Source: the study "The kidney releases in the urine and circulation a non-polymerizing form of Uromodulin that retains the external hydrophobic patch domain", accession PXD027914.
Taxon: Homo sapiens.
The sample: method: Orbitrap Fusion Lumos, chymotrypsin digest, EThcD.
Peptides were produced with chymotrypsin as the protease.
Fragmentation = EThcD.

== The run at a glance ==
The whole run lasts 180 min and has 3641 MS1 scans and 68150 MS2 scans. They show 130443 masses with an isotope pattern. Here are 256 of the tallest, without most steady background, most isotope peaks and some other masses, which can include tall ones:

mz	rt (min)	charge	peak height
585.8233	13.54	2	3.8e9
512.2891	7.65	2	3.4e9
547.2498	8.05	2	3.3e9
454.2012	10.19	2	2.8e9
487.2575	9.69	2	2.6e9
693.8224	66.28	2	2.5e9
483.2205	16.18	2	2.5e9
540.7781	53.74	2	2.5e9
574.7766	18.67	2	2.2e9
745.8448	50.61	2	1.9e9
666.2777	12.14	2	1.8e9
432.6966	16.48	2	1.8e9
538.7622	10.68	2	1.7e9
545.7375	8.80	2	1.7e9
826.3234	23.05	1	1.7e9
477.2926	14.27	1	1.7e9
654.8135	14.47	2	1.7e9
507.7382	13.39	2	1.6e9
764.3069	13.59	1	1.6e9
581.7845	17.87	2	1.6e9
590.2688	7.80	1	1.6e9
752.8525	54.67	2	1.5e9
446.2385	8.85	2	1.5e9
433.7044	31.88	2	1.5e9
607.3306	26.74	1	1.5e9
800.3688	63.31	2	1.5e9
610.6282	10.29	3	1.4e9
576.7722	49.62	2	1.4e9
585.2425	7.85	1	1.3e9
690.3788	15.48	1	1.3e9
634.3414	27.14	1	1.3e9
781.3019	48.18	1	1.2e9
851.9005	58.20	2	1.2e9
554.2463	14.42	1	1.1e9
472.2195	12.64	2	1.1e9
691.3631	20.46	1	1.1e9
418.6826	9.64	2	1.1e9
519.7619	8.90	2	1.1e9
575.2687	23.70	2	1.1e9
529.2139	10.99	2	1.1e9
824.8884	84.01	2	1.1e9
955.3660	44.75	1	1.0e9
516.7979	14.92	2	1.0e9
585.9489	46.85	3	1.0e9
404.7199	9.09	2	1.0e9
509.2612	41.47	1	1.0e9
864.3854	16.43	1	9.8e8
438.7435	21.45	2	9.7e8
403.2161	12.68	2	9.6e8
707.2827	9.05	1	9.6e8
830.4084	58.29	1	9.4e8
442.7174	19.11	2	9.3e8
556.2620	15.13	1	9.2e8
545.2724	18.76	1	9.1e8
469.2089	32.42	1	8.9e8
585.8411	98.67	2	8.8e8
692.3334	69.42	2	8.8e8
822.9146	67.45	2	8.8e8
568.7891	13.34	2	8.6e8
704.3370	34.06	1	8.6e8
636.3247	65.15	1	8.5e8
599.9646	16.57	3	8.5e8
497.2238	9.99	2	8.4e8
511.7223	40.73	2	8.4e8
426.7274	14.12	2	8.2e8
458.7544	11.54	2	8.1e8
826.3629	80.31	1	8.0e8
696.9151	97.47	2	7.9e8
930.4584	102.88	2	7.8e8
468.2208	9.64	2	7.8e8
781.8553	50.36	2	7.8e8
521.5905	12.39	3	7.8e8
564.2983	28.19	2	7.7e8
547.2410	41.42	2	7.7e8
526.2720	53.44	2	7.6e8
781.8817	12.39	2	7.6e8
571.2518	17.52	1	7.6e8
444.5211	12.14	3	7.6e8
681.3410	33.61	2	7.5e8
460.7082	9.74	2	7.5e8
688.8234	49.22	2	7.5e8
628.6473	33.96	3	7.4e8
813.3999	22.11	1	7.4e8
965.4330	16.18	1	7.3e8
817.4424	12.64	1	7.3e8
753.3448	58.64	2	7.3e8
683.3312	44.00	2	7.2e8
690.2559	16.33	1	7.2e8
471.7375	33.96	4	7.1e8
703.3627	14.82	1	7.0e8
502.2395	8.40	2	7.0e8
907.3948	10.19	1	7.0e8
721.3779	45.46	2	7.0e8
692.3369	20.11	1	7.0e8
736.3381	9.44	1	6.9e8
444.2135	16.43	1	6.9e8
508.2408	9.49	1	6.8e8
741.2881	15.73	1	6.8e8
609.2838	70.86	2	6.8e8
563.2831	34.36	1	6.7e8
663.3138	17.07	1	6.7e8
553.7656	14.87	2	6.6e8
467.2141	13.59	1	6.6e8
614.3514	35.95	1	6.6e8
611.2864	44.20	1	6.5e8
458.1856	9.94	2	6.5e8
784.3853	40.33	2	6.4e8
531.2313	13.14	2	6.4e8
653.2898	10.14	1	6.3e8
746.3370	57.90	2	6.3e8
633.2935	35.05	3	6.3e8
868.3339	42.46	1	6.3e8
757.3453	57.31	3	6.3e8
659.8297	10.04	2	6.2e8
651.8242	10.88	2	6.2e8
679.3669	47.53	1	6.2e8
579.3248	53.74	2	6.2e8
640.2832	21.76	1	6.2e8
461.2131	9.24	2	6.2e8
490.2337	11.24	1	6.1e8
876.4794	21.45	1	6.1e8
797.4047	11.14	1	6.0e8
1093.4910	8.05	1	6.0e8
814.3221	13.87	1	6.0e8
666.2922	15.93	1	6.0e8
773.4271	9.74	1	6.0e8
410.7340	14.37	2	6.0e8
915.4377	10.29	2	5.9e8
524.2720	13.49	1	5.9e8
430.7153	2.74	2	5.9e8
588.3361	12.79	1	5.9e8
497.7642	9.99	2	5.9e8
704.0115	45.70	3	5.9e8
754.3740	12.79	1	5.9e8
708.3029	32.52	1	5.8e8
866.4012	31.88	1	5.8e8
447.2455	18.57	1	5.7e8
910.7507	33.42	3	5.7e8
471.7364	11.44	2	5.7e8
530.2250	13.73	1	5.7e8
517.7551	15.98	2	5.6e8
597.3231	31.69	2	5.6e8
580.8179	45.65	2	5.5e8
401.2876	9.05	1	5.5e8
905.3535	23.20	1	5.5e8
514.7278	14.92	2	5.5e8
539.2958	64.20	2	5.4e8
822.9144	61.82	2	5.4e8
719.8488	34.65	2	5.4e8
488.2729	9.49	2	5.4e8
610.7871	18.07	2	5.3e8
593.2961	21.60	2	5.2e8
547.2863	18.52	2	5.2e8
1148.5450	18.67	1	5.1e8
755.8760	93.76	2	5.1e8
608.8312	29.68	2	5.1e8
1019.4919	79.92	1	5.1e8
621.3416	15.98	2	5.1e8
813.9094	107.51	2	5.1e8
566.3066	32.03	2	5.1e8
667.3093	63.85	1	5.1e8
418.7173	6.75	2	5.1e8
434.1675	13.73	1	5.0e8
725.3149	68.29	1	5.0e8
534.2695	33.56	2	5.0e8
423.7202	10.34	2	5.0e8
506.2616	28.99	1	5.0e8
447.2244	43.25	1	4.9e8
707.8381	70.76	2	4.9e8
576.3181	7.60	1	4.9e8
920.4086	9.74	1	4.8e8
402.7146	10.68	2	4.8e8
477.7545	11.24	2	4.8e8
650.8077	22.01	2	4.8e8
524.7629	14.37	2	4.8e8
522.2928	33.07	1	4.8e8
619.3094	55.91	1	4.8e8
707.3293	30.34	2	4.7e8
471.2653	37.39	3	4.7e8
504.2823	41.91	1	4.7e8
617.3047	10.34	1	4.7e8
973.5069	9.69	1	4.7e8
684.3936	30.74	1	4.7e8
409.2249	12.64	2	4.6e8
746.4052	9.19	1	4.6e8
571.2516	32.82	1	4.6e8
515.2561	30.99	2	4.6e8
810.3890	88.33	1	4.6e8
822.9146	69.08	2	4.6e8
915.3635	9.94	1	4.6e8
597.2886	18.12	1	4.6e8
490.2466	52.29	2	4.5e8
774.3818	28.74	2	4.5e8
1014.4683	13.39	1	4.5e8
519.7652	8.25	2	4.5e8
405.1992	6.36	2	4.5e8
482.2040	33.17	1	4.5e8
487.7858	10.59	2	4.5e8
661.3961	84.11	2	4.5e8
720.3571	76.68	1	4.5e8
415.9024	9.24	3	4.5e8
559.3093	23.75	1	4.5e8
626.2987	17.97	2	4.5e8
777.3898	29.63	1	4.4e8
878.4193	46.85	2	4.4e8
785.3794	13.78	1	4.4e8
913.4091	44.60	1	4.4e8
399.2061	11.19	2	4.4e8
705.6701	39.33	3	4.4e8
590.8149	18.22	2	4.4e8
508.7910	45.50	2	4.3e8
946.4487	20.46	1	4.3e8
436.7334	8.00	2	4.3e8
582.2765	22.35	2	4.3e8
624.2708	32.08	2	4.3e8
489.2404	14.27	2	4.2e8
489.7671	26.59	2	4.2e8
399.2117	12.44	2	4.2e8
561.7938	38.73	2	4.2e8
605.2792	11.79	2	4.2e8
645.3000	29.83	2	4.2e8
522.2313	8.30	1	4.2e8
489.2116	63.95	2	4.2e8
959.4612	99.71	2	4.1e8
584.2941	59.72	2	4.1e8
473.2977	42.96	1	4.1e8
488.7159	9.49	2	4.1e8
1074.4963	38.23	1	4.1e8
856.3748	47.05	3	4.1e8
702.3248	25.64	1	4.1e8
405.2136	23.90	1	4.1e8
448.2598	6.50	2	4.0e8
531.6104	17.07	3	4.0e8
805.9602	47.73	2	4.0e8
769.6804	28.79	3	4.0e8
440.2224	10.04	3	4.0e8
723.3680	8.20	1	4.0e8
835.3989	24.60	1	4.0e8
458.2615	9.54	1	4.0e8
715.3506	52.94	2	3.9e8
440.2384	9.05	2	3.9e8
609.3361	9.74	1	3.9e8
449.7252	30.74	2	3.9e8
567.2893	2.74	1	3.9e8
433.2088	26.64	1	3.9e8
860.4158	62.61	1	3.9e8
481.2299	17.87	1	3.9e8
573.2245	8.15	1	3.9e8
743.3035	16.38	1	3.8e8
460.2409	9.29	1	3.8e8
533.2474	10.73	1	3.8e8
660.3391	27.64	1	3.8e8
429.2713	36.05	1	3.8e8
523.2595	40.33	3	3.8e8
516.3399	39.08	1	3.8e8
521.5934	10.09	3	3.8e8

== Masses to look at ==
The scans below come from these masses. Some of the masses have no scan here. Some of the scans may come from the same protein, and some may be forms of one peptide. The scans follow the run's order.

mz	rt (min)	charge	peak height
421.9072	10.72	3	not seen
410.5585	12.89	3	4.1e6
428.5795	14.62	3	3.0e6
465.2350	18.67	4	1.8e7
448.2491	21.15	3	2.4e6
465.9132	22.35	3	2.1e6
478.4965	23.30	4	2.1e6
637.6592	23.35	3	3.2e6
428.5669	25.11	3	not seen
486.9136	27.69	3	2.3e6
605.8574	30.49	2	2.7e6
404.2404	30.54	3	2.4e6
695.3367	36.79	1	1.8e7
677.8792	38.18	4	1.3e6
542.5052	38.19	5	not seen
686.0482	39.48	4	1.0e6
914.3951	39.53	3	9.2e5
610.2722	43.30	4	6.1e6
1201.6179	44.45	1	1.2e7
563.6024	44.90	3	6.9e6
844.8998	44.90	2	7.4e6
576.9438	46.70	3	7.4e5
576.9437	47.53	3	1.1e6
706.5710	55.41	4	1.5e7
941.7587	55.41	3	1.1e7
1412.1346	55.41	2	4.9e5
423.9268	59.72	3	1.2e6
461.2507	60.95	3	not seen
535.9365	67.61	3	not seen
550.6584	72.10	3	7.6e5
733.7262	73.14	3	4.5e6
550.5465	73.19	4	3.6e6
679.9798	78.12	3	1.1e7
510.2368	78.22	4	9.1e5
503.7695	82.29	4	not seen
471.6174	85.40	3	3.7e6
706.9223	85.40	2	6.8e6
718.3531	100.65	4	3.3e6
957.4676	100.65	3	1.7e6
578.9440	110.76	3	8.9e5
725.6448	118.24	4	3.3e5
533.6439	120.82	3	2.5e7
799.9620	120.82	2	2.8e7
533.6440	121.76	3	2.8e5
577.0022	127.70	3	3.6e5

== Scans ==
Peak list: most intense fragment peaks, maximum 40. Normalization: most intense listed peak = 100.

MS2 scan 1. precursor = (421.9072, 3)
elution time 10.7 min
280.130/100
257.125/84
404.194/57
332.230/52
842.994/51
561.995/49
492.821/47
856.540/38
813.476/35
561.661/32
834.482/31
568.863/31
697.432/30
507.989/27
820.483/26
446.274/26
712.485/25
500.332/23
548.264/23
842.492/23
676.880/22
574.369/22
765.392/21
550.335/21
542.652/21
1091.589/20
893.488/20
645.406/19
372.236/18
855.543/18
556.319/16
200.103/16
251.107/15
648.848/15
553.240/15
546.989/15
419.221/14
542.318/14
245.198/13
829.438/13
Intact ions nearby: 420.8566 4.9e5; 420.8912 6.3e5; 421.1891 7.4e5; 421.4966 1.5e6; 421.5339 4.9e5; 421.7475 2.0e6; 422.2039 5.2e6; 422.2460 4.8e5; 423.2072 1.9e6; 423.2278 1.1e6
Peptide: RTPKIVSGKDY, very strong
From: L-lactate dehydrogenase A chain (LDHA, P00338)
Explained peaks:
c9(2+)	492.821
c8	856.540
c6	712.485
c4	500.332
z7	765.392
c10(2+)	550.335
z10	1091.589
z8	893.488
c3	372.236
z5	553.240

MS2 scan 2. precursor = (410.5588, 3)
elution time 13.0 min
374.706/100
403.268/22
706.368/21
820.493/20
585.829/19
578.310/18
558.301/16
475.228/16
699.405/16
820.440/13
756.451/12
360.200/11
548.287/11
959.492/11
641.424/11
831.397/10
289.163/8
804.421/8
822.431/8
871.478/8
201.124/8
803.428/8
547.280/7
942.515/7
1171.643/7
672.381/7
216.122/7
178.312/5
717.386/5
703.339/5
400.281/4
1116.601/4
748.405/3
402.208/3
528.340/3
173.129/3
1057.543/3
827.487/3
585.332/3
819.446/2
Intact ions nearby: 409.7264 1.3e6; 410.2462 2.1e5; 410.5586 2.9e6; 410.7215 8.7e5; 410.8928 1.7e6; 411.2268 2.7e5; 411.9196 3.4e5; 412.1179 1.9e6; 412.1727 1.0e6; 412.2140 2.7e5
Peptide: RDADDLQKRL, very strong
From: Apolipoprotein E (APOE, P02649)
Explained peaks:
c9(2+)	558.301
c4	475.228
z6	756.451
c3	360.200
c8	959.492
z5	641.424
c7	831.397
c2	289.163
z7	871.478
z8	942.515
c6	703.339
z3	400.281
z4	528.340
z9	1057.543

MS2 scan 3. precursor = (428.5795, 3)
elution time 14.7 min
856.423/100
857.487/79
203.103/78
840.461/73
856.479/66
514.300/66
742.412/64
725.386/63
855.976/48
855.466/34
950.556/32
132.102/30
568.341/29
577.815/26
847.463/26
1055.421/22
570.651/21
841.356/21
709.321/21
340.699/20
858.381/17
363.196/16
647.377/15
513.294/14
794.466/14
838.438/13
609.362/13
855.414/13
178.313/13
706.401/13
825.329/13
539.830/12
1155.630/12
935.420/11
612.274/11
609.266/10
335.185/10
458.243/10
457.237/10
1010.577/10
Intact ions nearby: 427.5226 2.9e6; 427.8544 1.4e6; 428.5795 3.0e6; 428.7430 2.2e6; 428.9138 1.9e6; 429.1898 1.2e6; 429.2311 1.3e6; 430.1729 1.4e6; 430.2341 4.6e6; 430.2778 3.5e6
Peptide: LEQIHRGVKGF, strong
From: Carboxypeptidase E (CPE, P16870)
Explained peaks:
c8	950.556
c10(2+)	568.341
z10(2+)	577.815
z6	647.377
z9(2+)	513.294
c6	794.466
c9(2+)	539.830
z10+H	1155.630
z3	335.185

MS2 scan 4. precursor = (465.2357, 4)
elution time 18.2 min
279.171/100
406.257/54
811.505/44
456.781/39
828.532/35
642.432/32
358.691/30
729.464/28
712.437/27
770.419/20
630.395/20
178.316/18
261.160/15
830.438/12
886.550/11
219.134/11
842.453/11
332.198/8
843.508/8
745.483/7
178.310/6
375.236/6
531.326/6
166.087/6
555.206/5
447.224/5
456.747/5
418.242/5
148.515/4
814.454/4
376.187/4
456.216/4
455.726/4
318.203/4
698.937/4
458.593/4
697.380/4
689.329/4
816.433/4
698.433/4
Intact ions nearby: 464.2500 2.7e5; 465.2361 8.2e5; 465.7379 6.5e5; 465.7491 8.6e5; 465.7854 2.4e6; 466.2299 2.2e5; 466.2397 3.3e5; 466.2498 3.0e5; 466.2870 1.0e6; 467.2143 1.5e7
Peptide: no peptide assigned

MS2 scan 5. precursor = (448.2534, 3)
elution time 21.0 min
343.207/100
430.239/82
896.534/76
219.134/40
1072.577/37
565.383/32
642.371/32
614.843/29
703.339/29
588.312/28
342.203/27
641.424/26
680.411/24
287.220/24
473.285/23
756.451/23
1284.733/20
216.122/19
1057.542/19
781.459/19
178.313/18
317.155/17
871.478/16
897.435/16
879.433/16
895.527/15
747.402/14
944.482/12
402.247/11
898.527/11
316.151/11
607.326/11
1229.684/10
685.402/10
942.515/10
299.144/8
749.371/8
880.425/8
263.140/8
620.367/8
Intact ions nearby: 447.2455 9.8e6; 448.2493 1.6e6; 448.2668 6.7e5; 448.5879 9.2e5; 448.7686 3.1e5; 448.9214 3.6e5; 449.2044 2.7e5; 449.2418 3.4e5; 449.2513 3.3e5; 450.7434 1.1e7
Relative to scan 2, this peptide measures about 113.08 Da heavier. The peaks in common include that scan's z5, z6, z7, z8 and z9. Moved by the same mass: scan 2's c2 to 402.247 (c3 here), c3 to 473.285 (c4 here), c4 to 588.312 (c5 here), c7 to 944.482 (c8 here), c8 to 1072.577 (c9 here).
Peptide: LRDADDLQKRL, very strong
From: Apolipoprotein E (APOE, P02649)
Explained peaks:
c9	1072.577
c10(2+)	614.843
c6	703.339
c5	588.312
z5	641.424
c2	287.220
c4	473.285
z6	756.451
z9	1057.542
z7	871.478
c8	944.482
c3	402.247
z10(2+)	607.326
z8	942.515

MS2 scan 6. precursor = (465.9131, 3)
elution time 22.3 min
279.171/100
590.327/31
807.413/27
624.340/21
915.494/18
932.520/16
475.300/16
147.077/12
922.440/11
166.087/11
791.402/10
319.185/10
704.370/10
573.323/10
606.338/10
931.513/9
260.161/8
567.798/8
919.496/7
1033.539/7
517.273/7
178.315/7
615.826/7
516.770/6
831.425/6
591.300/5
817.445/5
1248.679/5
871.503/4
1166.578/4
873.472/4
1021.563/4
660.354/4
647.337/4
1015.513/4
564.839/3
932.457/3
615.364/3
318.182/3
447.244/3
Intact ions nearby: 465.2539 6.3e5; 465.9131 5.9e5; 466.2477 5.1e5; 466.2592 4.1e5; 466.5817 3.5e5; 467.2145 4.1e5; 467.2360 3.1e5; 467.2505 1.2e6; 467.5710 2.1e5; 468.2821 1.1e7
Peptide: TISRDNAKNTLY, strong
From: Immunoglobulin heavy variable 3-74 (IGHV3-74, A0A0B4J1X5)
Explained peaks:
c5	590.327
z7	807.413
c4	475.300
z8	922.440
c6	704.370
y10(2+)	591.300
z10+H	1166.578

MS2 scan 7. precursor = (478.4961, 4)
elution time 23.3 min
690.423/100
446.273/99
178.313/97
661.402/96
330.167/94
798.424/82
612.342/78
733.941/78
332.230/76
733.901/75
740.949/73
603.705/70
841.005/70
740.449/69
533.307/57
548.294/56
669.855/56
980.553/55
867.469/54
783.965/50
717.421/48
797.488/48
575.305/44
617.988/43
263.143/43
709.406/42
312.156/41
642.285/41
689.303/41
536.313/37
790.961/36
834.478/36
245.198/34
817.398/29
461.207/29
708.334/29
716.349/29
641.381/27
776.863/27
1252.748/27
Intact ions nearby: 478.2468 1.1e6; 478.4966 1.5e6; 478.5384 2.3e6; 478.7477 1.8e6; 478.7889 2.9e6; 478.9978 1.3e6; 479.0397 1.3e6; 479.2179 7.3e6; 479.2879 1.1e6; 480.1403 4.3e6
Peptide: KTLHPDLGTDKDKEQW, very strong
From: L-lactate dehydrogenase A chain (LDHA, P00338)
Explained peaks:
c14(2+)	798.424
c11(2+)	612.342
c13(2+)	733.901
c10(2+)	548.294
c12(2+)	669.855
c9	980.553
c15(3+)	575.305
c6	709.406
z5	689.303
z6	817.398
z12(2+)	708.334
y12(2+)	716.349
z13(2+)	776.863

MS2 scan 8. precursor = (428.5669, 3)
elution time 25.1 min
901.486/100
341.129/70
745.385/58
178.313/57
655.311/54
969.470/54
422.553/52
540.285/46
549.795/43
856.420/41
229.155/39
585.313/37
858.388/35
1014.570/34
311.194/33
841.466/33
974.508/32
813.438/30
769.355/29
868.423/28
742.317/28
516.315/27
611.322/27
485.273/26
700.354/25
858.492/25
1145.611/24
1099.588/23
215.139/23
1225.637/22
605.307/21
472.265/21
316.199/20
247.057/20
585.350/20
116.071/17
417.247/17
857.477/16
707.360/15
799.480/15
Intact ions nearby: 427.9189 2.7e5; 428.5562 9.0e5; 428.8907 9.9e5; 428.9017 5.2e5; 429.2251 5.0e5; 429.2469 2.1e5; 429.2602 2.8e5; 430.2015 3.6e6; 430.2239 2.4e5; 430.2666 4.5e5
Peptide: HRYPELREAL, very strong
From: Carboxypeptidase E (CPE, P16870)
Explained peaks:
c8(2+)	549.795
c9(2+)	585.313
c2	311.194
z8	974.508
c6	813.438
c7(2+)	485.273
c5	700.354
z4	472.265
z5	585.350

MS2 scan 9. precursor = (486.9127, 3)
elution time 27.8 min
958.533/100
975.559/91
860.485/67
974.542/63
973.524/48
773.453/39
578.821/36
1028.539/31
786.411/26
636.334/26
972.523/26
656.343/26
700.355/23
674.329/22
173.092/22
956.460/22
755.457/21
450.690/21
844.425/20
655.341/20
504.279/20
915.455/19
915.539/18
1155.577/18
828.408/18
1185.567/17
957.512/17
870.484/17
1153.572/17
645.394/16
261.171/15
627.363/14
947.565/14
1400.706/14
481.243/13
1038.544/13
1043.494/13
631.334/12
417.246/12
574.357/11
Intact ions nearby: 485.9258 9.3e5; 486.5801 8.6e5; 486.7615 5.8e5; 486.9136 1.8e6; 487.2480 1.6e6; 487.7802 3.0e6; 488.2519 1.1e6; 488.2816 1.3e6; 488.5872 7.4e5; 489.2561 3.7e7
Peptide: EKAASQPGELKDW, very strong
From: Carboxypeptidase E (CPE, P16870)
Explained peaks:
c11(2+)	578.821
c10	1028.539
c8	786.411
c12(2+)	636.334
y12-H2O(2+)	656.343
z5	674.329
z8	956.460
y7	844.425
c5	504.279
c9	915.455
z7	828.408
z11	1185.567
parent-NH3(3+)	481.243
z9	1043.494
c6-H	631.334
c4	417.246

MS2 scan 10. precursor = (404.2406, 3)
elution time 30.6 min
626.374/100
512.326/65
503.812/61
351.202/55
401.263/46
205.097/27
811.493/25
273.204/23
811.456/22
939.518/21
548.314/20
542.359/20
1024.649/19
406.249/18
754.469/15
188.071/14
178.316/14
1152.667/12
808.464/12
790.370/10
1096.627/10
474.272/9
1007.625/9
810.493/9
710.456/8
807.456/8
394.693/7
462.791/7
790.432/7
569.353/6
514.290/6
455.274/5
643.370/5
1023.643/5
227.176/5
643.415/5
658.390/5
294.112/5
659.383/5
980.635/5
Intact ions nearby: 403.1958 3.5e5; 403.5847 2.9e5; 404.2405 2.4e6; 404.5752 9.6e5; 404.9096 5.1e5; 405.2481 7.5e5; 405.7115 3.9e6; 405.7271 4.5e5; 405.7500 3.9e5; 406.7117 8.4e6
Peptide: VRQAPGKGLVW, very strong
From: Immunoglobulin heavy variable 3-74 (IGHV3-74, A0A0B4J1X5)
Explained peaks:
c6	626.374
c10(2+)	512.326
b10(2+)	503.812
c3	401.263
y1	205.097
c8	811.493
c2	273.204
z8	811.456
z9	939.518
z10(2+)	548.314
c8(2+)	406.249
c7	754.469
z10+H	1096.627
y4	474.272
c9(2+)	462.791
c5	569.353
b4	455.274
z6	643.370
c10	1023.643
y6	659.383

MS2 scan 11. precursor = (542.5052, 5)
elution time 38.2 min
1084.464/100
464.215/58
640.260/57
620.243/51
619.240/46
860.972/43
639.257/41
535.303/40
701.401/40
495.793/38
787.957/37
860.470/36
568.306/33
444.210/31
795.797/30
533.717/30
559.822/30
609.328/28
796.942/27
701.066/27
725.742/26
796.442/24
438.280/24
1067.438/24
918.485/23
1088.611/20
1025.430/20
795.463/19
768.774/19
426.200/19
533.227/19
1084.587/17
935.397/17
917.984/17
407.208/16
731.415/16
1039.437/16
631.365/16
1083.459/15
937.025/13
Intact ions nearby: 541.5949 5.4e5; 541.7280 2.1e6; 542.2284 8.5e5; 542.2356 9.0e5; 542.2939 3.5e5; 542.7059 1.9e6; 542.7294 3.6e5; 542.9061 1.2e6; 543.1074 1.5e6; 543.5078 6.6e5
Peptide: KNM[+15.9949]KKIVDQNTKLAPETKAVIHW, strong
From: Carboxypeptidase E (CPE, P16870)
Explained peaks:
z15(2+) isotope	860.972
c4	535.303
c18(3+) isotope	701.401
c8(2+)	495.793
c13(2+)	787.957
z15(2+)	860.470
z10(2+)	568.306
c21(3+) isotope	795.797
c9(2+)	559.822
z5	609.328
z14(2+) isotope	796.942
c18(3+)	701.066
z19(3+)	725.742
z14(2+)	796.442
c7(2+)	438.280
z16(2+) isotope	918.485
c21(3+)	795.463
b9-NH3	1084.587
z16(2+)	917.984
c3	407.208
c12(2+)	731.415

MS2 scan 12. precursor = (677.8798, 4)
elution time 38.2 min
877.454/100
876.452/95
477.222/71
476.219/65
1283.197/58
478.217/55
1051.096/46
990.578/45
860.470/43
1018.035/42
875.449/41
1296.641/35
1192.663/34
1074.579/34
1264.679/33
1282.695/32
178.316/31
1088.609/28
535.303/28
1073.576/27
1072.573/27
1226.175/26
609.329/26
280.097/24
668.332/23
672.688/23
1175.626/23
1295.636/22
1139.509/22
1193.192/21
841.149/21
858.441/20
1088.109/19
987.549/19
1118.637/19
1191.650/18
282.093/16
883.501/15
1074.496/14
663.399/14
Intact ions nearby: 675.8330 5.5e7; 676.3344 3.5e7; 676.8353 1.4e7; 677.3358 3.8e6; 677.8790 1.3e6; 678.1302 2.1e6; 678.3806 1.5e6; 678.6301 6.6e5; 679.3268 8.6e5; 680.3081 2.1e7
The same neutral mass as scan 11, in a different charge state and at about the same time. The peaks in common include scan 11's c4, z5 and z15(2+).
Peptide: KNM[+15.9949]KKIVDQNTKLAPETKAVIHW, strong
From: Carboxypeptidase E (CPE, P16870)
Explained peaks:
z22(2+) isotope	1283.197
c18(2+)	1051.096
c8	990.578
z15(2+)	860.470
z22(2+)	1282.695
z19(2+) isotope	1088.609
c4	535.303
z5	609.329
c22(3+)	841.149
z19(2+)	1088.109
c9	1118.637
c5	663.399

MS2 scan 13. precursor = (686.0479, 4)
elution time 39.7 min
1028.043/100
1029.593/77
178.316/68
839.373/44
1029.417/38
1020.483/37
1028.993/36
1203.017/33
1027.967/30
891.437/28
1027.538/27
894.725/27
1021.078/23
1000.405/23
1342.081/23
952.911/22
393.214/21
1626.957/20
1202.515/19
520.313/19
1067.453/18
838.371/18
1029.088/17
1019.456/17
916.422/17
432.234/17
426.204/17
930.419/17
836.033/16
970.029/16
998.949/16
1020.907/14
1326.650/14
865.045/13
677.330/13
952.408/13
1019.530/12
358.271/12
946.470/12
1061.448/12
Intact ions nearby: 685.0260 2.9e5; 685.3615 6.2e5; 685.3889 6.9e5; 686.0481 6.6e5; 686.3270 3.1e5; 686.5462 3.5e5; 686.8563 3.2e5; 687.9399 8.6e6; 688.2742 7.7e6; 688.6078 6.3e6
Peptide: SSFNPAMSDPNRPPC[+57.0215]RKNDDDSSF, strong
From: Carboxypeptidase E (CPE, P16870)
Explained peaks:
c8	839.373
z21(2+) isotope	1203.017
z16(2+) isotope	952.911
z21(2+)	1202.515
z9	1067.453
c15(2+)	838.371
c16(2+)	916.422
c22(3+)	836.033
c23(3+)	865.045
z16(2+)	952.408
z18(2+)	1061.448

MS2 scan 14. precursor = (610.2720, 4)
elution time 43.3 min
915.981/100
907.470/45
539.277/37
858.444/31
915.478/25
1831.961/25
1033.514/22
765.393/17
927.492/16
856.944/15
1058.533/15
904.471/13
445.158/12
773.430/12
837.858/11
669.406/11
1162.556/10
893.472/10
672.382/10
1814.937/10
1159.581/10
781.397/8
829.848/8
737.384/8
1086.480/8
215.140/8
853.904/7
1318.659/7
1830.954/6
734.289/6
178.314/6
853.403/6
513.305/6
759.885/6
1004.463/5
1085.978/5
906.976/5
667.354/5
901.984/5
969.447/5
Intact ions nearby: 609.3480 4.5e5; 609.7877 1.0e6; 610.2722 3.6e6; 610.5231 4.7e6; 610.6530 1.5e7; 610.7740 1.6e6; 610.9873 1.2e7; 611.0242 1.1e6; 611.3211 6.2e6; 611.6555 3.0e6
Peptide: HGGDLVANYPYDETRSGSAHEY, weak
From: Carboxypeptidase E (CPE, P16870), if the peptide is right
Explained peaks:
y14(2+)	837.858
c8	781.397
z14(2+)	829.848
z19(2+) isotope	1086.480
c15(2+) isotope	853.904
z7	734.289
c15(2+)	853.403
c19(2+)	1004.463
z19(2+)	1085.978
c7	667.354

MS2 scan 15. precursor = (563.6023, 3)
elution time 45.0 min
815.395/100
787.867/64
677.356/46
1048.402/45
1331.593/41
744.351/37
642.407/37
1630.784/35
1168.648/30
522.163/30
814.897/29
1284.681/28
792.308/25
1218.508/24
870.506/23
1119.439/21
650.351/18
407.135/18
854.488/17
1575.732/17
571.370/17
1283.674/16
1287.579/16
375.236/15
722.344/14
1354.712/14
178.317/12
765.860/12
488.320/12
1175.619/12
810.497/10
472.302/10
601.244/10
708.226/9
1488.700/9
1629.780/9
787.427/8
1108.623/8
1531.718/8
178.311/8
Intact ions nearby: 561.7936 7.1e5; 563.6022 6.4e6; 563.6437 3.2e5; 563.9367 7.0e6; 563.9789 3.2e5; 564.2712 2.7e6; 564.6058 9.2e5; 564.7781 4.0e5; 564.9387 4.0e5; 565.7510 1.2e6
Peptide: DNC[+57.0215]DEGKDPAVIRSL, very strong
From: Ganglioside GM2 activator (GM2A, P17900)
Explained peaks:
c14(2+)	787.867
c9	1048.402
c12	1331.593
c13(2+)	744.351
z6	642.407
z11	1168.648
c4	522.163
z12+H	1284.681
c11	1218.508
y8	870.506
c10	1119.439
y12(2+)	650.351
c3	407.135
z8	854.488
z5	571.370
z12	1283.674
y3	375.236
y4	488.320
z4	472.302
b11(2+)	601.244
c6	708.226

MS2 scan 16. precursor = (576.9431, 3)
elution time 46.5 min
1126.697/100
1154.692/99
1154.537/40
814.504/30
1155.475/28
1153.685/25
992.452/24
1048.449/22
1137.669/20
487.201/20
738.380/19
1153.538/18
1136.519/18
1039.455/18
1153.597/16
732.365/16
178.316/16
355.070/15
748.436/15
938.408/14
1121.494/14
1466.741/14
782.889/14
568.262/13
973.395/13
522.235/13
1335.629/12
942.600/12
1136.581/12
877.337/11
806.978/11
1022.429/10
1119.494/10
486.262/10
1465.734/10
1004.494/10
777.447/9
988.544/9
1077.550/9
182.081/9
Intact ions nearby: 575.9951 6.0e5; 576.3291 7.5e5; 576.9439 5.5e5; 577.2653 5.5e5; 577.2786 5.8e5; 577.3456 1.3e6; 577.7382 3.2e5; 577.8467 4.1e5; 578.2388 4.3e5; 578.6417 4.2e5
Peptide: SC[+57.0215]EKFPPEETLKTY, very strong
From: Carboxypeptidase E (CPE, P16870)
Explained peaks:
c8	992.452
b4-H2O	487.201
z6	738.380
c12(2+)	732.365
c9	1121.494
z12+H	1466.741
c13(2+)	782.889
c4	522.235
c11	1335.629
z12	1465.734
y9	1077.550
y1	182.081

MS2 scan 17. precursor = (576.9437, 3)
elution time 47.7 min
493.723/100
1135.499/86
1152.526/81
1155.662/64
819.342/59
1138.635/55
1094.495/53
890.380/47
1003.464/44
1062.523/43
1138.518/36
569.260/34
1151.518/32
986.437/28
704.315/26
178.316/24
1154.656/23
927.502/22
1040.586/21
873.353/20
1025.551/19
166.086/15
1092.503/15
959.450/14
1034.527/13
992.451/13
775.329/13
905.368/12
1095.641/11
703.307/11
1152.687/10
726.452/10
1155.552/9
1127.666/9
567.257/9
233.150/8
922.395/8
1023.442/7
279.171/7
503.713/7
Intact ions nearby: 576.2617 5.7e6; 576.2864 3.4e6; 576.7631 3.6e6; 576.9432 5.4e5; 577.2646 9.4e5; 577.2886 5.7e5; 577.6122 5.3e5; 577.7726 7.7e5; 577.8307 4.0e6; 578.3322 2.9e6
Peptide: SC[+57.0215]EKFPPEETLKTY, weak
From: Carboxypeptidase E (CPE, P16870), if the peptide is right
Explained peaks:
c8	992.451

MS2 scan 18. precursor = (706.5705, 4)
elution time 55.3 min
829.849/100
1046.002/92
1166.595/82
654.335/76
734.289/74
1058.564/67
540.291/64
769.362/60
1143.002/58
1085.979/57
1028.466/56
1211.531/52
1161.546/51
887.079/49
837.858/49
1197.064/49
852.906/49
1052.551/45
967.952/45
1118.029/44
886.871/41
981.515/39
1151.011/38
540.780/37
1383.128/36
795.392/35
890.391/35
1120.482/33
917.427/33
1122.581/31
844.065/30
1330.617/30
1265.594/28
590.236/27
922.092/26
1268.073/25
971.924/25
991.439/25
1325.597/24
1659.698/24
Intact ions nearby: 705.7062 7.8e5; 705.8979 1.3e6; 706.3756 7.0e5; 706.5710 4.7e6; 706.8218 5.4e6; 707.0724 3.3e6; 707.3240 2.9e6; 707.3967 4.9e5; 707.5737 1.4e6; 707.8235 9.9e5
Peptide: SANLHGGDLVANYPYDETRSGSAHEY, very strong
From: Carboxypeptidase E (CPE, P16870)
Explained peaks:
z14(2+)	829.849
c19(2+)	1046.002
c12	1166.595
c7	654.335
z7	734.289
c5	540.291
c8	769.362
z21(2+)	1143.002
z19(2+)	1085.979
z18(2+)	1028.466
z22(2+)	1211.531
c22(2+)	1161.546
c25(3+)	887.079
y14(2+)	837.858
c23(2+)	1197.064
c16(2+)	852.906
c11	1052.551
c18(2+)	967.952
c21(2+)	1118.029
z15(2+)	886.871
c10	981.515
y21(2+)	1151.011
c15(2+)	795.392
z8	890.391
z10	1120.482
c17(2+)	917.427
c24(3+)	844.065
c24(2+)	1265.594
z5	590.236
z23(2+)	1268.073
z17(2+)	971.924
z9	991.439
z14+H	1659.698

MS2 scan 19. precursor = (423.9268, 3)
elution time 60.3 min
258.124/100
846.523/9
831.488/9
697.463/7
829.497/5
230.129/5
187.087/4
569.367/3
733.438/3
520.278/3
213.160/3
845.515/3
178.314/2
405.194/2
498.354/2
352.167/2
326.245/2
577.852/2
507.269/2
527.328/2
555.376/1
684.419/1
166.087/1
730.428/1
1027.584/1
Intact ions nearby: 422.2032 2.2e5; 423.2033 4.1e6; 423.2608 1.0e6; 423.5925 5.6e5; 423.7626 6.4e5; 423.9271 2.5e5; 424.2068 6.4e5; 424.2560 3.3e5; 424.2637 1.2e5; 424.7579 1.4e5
Peptide: LSERVNGRLLL, very weak
From: Bifunctional apoptosis regulator (BFAR, Q9NZS9), if the peptide is right
Explained peaks:
z4	498.354
z9(2+)	527.328
z5	555.376

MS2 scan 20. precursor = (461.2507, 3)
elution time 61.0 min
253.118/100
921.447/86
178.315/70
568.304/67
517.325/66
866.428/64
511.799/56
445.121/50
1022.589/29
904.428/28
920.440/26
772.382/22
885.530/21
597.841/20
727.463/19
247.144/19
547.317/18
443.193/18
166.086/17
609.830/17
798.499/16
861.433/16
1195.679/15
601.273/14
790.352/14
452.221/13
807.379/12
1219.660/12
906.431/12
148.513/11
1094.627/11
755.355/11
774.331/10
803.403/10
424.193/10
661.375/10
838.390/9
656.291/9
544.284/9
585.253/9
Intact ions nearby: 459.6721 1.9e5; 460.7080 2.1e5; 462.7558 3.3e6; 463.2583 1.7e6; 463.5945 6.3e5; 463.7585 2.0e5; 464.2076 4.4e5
Peptide: FVPRLPASHATW, very strong
From: Xaa-Pro dipeptidase (PEPD, P12955)
Explained peaks:
y10(2+)	568.304
c4	517.325
z8	866.428
c9(2+)	511.799
c9	1022.589
c8	885.530
c11(2+)	597.841
c6	727.463
b2	247.144
c10(2+)	547.317
z11(2+)	609.830
c7	798.499
y5	601.273
z11+H	1219.660
z6	656.291
z5	585.253

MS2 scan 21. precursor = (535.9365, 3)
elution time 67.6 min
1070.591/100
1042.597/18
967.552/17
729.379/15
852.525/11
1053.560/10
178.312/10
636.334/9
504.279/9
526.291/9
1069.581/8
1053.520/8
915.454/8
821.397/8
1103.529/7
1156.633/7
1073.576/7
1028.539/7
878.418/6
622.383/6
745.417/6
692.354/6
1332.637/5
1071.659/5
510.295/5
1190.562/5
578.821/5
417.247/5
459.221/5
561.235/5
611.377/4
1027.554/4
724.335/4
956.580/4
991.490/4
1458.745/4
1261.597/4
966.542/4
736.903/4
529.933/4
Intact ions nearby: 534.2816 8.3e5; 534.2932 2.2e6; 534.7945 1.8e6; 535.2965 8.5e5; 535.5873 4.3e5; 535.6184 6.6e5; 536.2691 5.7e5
Compared with scan 9, this peptide measures about 147.07 Da heavier. The peaks in common include scan 9's c4, c5, c9, c10, c11(2+) and c12(2+). Shifted by that mass: scan 9's y7 to 991.490 (y8 here), z5 to 821.397 (z6 here), z8 to 1103.529 (z9 here), z9 to 1190.562 (z10 here), z11 to 1332.637 (z12 here).
Peptide: EKAASQPGELKDWF, very strong
From: Carboxypeptidase E (CPE, P16870)
Explained peaks:
c12(2+)	636.334
c5	504.279
c9	915.454
z6	821.397
z9	1103.529
c11	1156.633
c10	1028.539
z7	878.418
z5	692.354
z12	1332.637
z10	1190.562
c11(2+)	578.821
c4	417.247
y8	991.490
y13-H2O	1458.745
z11	1261.597
parent-H2O(3+)	529.933

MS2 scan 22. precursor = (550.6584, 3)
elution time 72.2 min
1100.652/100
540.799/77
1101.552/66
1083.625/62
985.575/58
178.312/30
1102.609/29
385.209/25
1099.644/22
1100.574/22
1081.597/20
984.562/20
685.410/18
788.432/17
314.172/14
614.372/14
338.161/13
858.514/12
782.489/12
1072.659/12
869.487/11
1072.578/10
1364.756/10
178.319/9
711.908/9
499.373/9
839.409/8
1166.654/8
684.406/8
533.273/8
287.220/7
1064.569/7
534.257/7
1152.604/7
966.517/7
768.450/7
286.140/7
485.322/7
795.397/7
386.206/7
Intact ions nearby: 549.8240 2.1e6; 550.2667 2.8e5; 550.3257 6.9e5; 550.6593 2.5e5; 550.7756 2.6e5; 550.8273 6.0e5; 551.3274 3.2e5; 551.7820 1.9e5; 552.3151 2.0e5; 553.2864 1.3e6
Peptide: IRLVEPGSPAEKAGLL, very strong
From: Na(+)/H(+) exchange regulatory cofactor NHE-RF1 (NHERF1, O14745)
Explained peaks:
c7	782.489
z9	869.487
z14	1364.756
c14(2+)	711.908
c4	499.373
c11	1166.654
c2	287.220
z12	1152.604
c15(2+)	768.450
z5	485.322

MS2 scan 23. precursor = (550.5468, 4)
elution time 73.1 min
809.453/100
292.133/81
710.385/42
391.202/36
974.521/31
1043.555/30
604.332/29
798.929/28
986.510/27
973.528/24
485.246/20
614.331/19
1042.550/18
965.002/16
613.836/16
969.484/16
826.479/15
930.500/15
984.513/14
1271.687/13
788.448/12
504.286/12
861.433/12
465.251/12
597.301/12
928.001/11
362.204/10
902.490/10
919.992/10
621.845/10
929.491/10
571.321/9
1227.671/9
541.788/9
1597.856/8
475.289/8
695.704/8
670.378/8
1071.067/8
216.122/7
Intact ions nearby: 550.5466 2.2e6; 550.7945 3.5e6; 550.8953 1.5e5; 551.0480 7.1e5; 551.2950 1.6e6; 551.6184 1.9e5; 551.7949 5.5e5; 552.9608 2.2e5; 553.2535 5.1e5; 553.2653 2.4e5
Peptide: KSELEEQLTPVAEETRARL, very strong
From: Apolipoprotein E (APOE, P02649)
Explained peaks:
c8	974.521
c5	604.332
z14(2+)	798.929
c17(2+)	965.002
z11(2+)	613.836
z8+H	930.500
z17(2+)	984.513
c11	1271.687
c7	861.433
z8(2+)	465.251
y16(2+)	928.001
c3	362.204
z16(2+)	919.992
y11(2+)	621.845
z8	929.491
y10(2+)	571.321
z11+H	1227.671
z14+H	1597.856
c4	475.289
c18(3+)	695.704
z12(2+)	670.378

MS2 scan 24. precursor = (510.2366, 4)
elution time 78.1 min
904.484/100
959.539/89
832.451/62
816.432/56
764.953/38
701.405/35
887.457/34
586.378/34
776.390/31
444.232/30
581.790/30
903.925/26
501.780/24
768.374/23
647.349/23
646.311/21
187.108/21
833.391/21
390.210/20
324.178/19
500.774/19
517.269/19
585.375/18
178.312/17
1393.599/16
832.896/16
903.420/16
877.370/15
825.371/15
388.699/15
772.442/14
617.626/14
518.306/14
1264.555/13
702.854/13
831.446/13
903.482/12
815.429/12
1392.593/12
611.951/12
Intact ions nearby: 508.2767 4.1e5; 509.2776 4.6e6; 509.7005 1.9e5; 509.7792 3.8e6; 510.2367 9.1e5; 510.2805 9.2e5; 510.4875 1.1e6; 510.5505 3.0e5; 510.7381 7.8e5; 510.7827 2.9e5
Peptide: SERKEEEKEELMEWW, very strong
From: Carboxypeptidase E (CPE, P16870)
Explained peaks:
c6	776.390
c9(2+)	581.790
z13(2+) isotope	903.925
c12(2+)	768.374
c5	647.349
c10(2+)	646.311
c13(2+) isotope	833.391
c3	390.210
c5(2+)	324.178
c8(2+)	517.269
z10+H	1393.599
c13(2+)	832.896
z13(2+)	903.420
z6	877.370
z12(2+)	825.371
c6(2+)	388.699
c14(3+)	617.626
c4	518.306
z9+H	1264.555
c11(2+)	702.854
z10	1392.593
b14(3+)	611.951

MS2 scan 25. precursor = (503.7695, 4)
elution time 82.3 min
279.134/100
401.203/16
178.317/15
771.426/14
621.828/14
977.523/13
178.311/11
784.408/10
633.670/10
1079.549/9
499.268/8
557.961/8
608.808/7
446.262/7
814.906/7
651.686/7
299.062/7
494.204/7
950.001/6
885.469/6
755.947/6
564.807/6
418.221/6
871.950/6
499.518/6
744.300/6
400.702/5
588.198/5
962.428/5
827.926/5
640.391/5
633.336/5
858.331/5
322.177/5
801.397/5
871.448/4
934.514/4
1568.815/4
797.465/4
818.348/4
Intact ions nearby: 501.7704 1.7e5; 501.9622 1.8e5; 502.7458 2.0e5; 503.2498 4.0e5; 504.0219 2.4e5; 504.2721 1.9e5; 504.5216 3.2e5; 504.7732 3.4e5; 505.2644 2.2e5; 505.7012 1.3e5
Peptide: EIVSIPDNHGHIDPSLRL, very strong
From: Retinoic acid receptor responder protein 1 (RARRES1, P49788)
Explained peaks:
c7	771.426
z11(2+)	621.828
z14(2+)	784.408
c17(3+) isotope	633.670
c10	1079.549
parent-H2O(4+)	499.268
c11(2+)	608.808
c4	446.262
c15(2+)	814.906
c8	885.469
z10(2+)	564.807
c16(2+) isotope	871.950
parent-NH3(4+)	499.518
z15(2+)	827.926
c17(3+)	633.336
c16(2+)	871.448
z14+H	1568.815
z7	797.465

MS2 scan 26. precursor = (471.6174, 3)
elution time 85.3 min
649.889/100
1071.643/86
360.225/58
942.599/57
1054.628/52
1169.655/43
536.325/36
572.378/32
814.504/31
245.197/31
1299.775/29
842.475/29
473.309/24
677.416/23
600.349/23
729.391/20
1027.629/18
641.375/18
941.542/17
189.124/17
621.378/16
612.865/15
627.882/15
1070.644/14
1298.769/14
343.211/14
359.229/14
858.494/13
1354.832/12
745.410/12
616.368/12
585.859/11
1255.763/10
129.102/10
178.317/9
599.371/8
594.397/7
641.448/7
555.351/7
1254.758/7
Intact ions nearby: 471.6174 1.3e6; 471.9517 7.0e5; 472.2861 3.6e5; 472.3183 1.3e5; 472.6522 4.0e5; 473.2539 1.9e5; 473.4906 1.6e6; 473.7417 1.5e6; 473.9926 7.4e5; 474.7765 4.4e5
Peptide: KVDLVLEKEVAGL, very strong
From: Ganglioside GM2 activator (GM2A, P17900)
Explained peaks:
c12(2+)	649.889
c9	1071.643
c3	360.225
c8	942.599
z11	1169.655
c9(2+)	536.325
c5	572.378
c7	814.504
c2	245.197
z8	842.475
c4	473.309
z6	600.349
z7	729.391
b12(2+)	641.375
z9	941.542
y2	189.124
c11(2+)	621.378
b11(2+)	612.865
y10	1070.644
c12	1298.769
z4	343.211
y4	359.229
y8	858.494
y7	745.410
y6	616.368
c10(2+)	585.859
b5	555.351

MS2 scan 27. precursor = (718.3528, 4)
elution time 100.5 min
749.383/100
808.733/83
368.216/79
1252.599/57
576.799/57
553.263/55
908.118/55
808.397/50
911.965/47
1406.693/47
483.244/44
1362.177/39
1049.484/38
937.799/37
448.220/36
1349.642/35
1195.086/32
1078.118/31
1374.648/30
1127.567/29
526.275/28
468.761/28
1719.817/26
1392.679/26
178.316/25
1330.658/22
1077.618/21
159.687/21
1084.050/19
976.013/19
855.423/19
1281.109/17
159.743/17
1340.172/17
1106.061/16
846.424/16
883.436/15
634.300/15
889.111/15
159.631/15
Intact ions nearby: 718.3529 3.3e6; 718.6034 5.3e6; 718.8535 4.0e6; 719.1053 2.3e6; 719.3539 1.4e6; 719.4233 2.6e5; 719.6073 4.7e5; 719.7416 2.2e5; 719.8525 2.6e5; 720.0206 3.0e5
Peptide: RHGDRSPIDTFPTDPIKESSWPQGF, very strong
From: Prostatic acid phosphatase (ACP3, P15309)
Explained peaks:
c13(2+)	749.383
b21(3+) isotope	808.733
c3	368.216
z22(2+)	1252.599
c10(2+)	576.799
c24(3+)	908.118
b21(3+)	808.397
c16(2+)	911.965
c4	483.244
z9	1049.484
y4	448.220
z24(2+)	1349.642
z21(2+)	1195.086
z12	1374.648
c20(2+)	1127.567
c9(2+)	526.275
c8(2+)	468.761
z15	1719.817
c19(2+)	1084.050
c17(2+)	976.013
c15(2+)	855.423
z23(2+)	1281.109
c22(3+)	846.424
b23(3+)	883.436
y5	634.300
c23(3+)	889.111

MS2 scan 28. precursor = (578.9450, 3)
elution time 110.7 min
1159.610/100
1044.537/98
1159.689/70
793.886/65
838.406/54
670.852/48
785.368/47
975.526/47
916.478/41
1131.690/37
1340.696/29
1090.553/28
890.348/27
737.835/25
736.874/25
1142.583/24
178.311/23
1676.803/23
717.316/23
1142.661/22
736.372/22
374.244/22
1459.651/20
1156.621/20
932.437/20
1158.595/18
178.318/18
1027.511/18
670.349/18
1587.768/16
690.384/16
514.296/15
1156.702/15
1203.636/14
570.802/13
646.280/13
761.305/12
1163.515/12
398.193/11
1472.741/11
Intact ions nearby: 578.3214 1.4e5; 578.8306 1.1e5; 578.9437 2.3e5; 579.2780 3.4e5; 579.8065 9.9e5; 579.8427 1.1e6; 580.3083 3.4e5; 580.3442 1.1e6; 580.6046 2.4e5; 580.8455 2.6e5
Peptide: IFDPVTREDLHMDF, very strong
From: Interleukin-1 receptor type 2 (IL1R2, P27930)
Explained peaks:
c13(2+)	793.886
c11(2+)	670.852
b13(2+)	785.368
c8	975.526
c11	1340.696
c9	1090.553
z7	890.348
y12(2+)	737.835
c12(2+) isotope	736.874
c12(2+)	736.372
z12+H	1459.651
c6	690.384
c10	1203.636
z5	646.280
z6	761.305
y9	1163.515

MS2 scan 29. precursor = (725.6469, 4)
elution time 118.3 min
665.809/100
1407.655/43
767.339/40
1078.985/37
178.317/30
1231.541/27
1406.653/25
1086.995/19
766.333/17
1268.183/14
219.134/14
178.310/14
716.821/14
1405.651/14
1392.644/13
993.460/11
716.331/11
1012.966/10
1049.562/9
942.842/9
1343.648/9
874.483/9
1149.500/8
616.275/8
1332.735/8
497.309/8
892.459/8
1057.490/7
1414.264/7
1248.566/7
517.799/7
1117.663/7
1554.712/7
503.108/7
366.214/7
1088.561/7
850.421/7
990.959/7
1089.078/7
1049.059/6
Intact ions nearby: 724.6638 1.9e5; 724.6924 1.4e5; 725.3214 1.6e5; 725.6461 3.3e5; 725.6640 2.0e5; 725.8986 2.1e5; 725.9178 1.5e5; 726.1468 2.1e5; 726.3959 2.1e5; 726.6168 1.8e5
Peptide: GYKEIPVLVTQISSTNHPVKVGLSDAF, weak
From: Plexin domain-containing protein 2 (PLXDC2, Q6UX71), if the peptide is right
Explained peaks:
z24(2+)	1268.183
z20(2+) isotope	1049.562
z26(3+)	942.842
c16(2+)	874.483
z17(2+)	892.459
c10	1117.663
c3	366.214
z20(2+)	1049.059

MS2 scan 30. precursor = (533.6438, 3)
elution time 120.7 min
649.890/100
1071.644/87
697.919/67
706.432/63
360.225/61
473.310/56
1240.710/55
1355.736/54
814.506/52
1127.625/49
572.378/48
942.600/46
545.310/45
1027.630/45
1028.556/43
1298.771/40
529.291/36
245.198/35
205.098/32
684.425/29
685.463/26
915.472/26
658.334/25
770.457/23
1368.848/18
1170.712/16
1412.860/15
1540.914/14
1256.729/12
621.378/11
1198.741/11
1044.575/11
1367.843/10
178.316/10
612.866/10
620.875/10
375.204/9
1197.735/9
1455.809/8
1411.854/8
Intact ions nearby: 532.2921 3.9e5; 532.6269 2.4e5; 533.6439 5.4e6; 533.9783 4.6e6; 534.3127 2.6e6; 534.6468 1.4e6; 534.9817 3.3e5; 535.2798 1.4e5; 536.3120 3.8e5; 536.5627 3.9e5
Relative to scan 26, the neutral mass is about 186.08 Da heavier. The peaks in common include that scan's c4, c5, c7, c8, c9, c11(2+), c12 and c12(2+). Shifted by that mass: that scan's y2 to 375.204 (y3 here), y4 to 545.310 (y5 here), y8 to 1044.575 (y9 here), y10 to 1256.729 (y11 here), z4 to 529.291 (z5 here).
Peptide: KVDLVLEKEVAGLW, very strong
From: Ganglioside GM2 activator (GM2A, P17900)
Explained peaks:
c12(2+)	649.890
c9	1071.644
b13(2+)	697.919
c13(2+)	706.432
c3	360.225
c4	473.310
z11	1240.710
z12	1355.736
c7	814.506
z10	1127.625
c5	572.378
c8	942.600
y5	545.310
z9	1028.556
c12	1298.771
z5	529.291
c2	245.198
y1	205.098
c6	685.463
z8	915.472
z6	658.334
c10	1170.712
y11	1256.729
c11(2+)	621.378
y9	1044.575
b11(2+)	612.866
y3	375.204
z13+H	1455.809
c13	1411.854

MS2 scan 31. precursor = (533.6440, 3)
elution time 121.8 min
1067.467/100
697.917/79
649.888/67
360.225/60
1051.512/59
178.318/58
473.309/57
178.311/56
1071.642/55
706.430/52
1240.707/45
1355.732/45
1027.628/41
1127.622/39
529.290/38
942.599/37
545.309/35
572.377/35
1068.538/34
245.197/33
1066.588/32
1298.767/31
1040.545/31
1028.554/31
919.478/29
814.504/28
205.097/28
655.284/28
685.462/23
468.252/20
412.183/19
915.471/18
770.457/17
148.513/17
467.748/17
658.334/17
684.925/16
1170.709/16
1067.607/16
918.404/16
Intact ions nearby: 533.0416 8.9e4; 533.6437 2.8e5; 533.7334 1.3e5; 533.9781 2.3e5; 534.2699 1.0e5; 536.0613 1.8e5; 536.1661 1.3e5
The same precursor as scan 30. The peaks in common include scan 30's y5, z5, z6, z8, z9, z10, z11 and z12.
Peptide: KVDLVLEKEVAGLW, very strong
From: Ganglioside GM2 activator (GM2A, P17900)
Explained peaks:
b13(2+)	697.917
c12(2+)	649.888
c3	360.225
c4	473.309
c9	1071.642
c13(2+)	706.430
z11	1240.707
z12	1355.732
z10	1127.622
z5	529.290
c8	942.599
y5	545.309
c5	572.377
c2	245.197
c12	1298.767
z9	1028.554
c7	814.504
y1	205.097
c6	685.462
z8	915.471
z6	658.334
c10	1170.709

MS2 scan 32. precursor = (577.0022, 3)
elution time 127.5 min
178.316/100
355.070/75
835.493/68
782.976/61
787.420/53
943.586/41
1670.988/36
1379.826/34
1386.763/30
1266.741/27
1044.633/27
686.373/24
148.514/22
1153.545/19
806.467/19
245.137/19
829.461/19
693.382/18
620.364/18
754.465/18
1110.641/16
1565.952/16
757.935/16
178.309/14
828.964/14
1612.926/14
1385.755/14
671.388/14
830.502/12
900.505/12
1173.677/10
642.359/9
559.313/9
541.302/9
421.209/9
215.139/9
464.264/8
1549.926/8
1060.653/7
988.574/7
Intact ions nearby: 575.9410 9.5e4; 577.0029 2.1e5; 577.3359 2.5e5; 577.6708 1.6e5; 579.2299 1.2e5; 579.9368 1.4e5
Peptide: TLIDPETLLPRLKGY, very strong
From: Cullin-associated NEDD8-dissociated protein 1 (CAND1, Q86VP6)
Explained peaks:
c14(2+)	782.976
c7	787.420
z8	943.586
c12	1379.826
z12+H	1386.763
c11	1266.741
z9	1044.633
c6	686.373
z14(2+)	806.467
z12(2+)	693.382
z5	620.364
c13(2+)	754.465
c10	1110.641
y13(2+)	757.935
z14+H	1612.926
z12	1385.755
z7	830.502
c8	900.505
z10	1173.677
b2	215.139
z4	464.264
y9	1060.653

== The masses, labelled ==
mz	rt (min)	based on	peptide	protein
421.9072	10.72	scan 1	RTPKIVSGKDY	LDHA
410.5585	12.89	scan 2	RDADDLQKRL	APOE
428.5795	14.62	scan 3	LEQIHRGVKGF	CPE
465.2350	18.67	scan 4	unassigned	-
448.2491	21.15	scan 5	LRDADDLQKRL	APOE
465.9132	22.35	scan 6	TISRDNAKNTLY	IGHV3-74
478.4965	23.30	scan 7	KTLHPDLGTDKDKEQW	LDHA
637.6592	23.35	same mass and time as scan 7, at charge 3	KTLHPDLGTDKDKEQW	LDHA
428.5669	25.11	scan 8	HRYPELREAL	CPE
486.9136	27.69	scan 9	EKAASQPGELKDW	CPE
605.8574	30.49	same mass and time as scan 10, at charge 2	VRQAPGKGLVW	IGHV3-74
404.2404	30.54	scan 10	VRQAPGKGLVW	IGHV3-74
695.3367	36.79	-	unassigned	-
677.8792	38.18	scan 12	KNM[+15.9949]KKIVDQNTKLAPETKAVIHW	CPE
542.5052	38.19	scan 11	KNM[+15.9949]KKIVDQNTKLAPETKAVIHW	CPE
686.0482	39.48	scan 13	SSFNPAMSDPNRPPC[+57.0215]RKNDDDSSF	CPE
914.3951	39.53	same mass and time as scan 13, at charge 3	SSFNPAMSDPNRPPC[+57.0215]RKNDDDSSF	CPE
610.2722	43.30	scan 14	HGGDLVANYPYDETRSGSAHEY (uncertain)	CPE, if the peptide is right
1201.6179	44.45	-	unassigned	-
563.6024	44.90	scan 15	DNC[+57.0215]DEGKDPAVIRSL	GM2A
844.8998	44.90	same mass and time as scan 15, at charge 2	DNC[+57.0215]DEGKDPAVIRSL	GM2A
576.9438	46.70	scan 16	SC[+57.0215]EKFPPEETLKTY	CPE
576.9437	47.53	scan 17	SC[+57.0215]EKFPPEETLKTY (uncertain)	CPE, if the peptide is right
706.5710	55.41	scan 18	SANLHGGDLVANYPYDETRSGSAHEY	CPE
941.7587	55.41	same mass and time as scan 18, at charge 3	SANLHGGDLVANYPYDETRSGSAHEY	CPE
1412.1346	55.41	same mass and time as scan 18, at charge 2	SANLHGGDLVANYPYDETRSGSAHEY	CPE
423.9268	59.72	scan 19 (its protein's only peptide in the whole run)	LSERVNGRLLL (only a guess)	BFAR, if the peptide is right (rests on one peptide)
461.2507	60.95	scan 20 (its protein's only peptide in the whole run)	FVPRLPASHATW	PEPD (rests on one peptide)
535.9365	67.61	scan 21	EKAASQPGELKDWF	CPE
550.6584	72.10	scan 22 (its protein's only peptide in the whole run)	IRLVEPGSPAEKAGLL	NHERF1 (rests on one peptide)
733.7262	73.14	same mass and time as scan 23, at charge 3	KSELEEQLTPVAEETRARL	APOE
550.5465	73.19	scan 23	KSELEEQLTPVAEETRARL	APOE
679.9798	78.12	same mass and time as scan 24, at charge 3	SERKEEEKEELMEWW	CPE
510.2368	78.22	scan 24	SERKEEEKEELMEWW	CPE
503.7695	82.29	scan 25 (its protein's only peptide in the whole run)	EIVSIPDNHGHIDPSLRL	RARRES1 (rests on one peptide)
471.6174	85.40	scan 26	KVDLVLEKEVAGL	GM2A
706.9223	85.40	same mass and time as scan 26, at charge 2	KVDLVLEKEVAGL	GM2A
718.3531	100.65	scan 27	RHGDRSPIDTFPTDPIKESSWPQGF	ACP3
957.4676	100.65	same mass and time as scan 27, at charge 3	RHGDRSPIDTFPTDPIKESSWPQGF	ACP3
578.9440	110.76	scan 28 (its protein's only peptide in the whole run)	IFDPVTREDLHMDF	IL1R2 (rests on one peptide)
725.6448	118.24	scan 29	GYKEIPVLVTQISSTNHPVKVGLSDAF (uncertain)	PLXDC2, if the peptide is right
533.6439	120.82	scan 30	KVDLVLEKEVAGLW	GM2A
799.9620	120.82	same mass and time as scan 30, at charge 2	KVDLVLEKEVAGLW	GM2A
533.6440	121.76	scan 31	KVDLVLEKEVAGLW	GM2A
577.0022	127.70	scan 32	TLIDPETLLPRLKGY	CAND1

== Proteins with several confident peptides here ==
- Scans 1 and 7: 2 peptides of L-lactate dehydrogenase A chain (LDHA, P00338). These scans cover residues 73-83 and 212-227 of its 332 residues.
- Scans 2, 5 and 23: 3 peptides of Apolipoprotein E (APOE, P02649). These scans cover residues 93-111 and 167-177 of its 317 residues.
- Scans 3, 8, 9, 11, 12, 13, 16, 18, 21 and 24: 9 peptides of Carboxypeptidase E (CPE, P16870). These scans cover residues 54-63, 163-176, 213-235, 244-269, 286-309, 344-357, 369-379 and 453-467 of its 476 residues. Scans 14 and 17 may belong here too.
- Scans 6 and 10: 2 peptides of Immunoglobulin heavy variable 3-74 (IGHV3-74, A0A0B4J1X5). These scans cover residues 56-66 and 88-99 of its 117 residues.
- Scans 15, 26, 30 and 31: 3 peptides of Ganglioside GM2 activator (GM2A, P17900). These scans cover residues 37-51 and 81-94 of its 193 residues.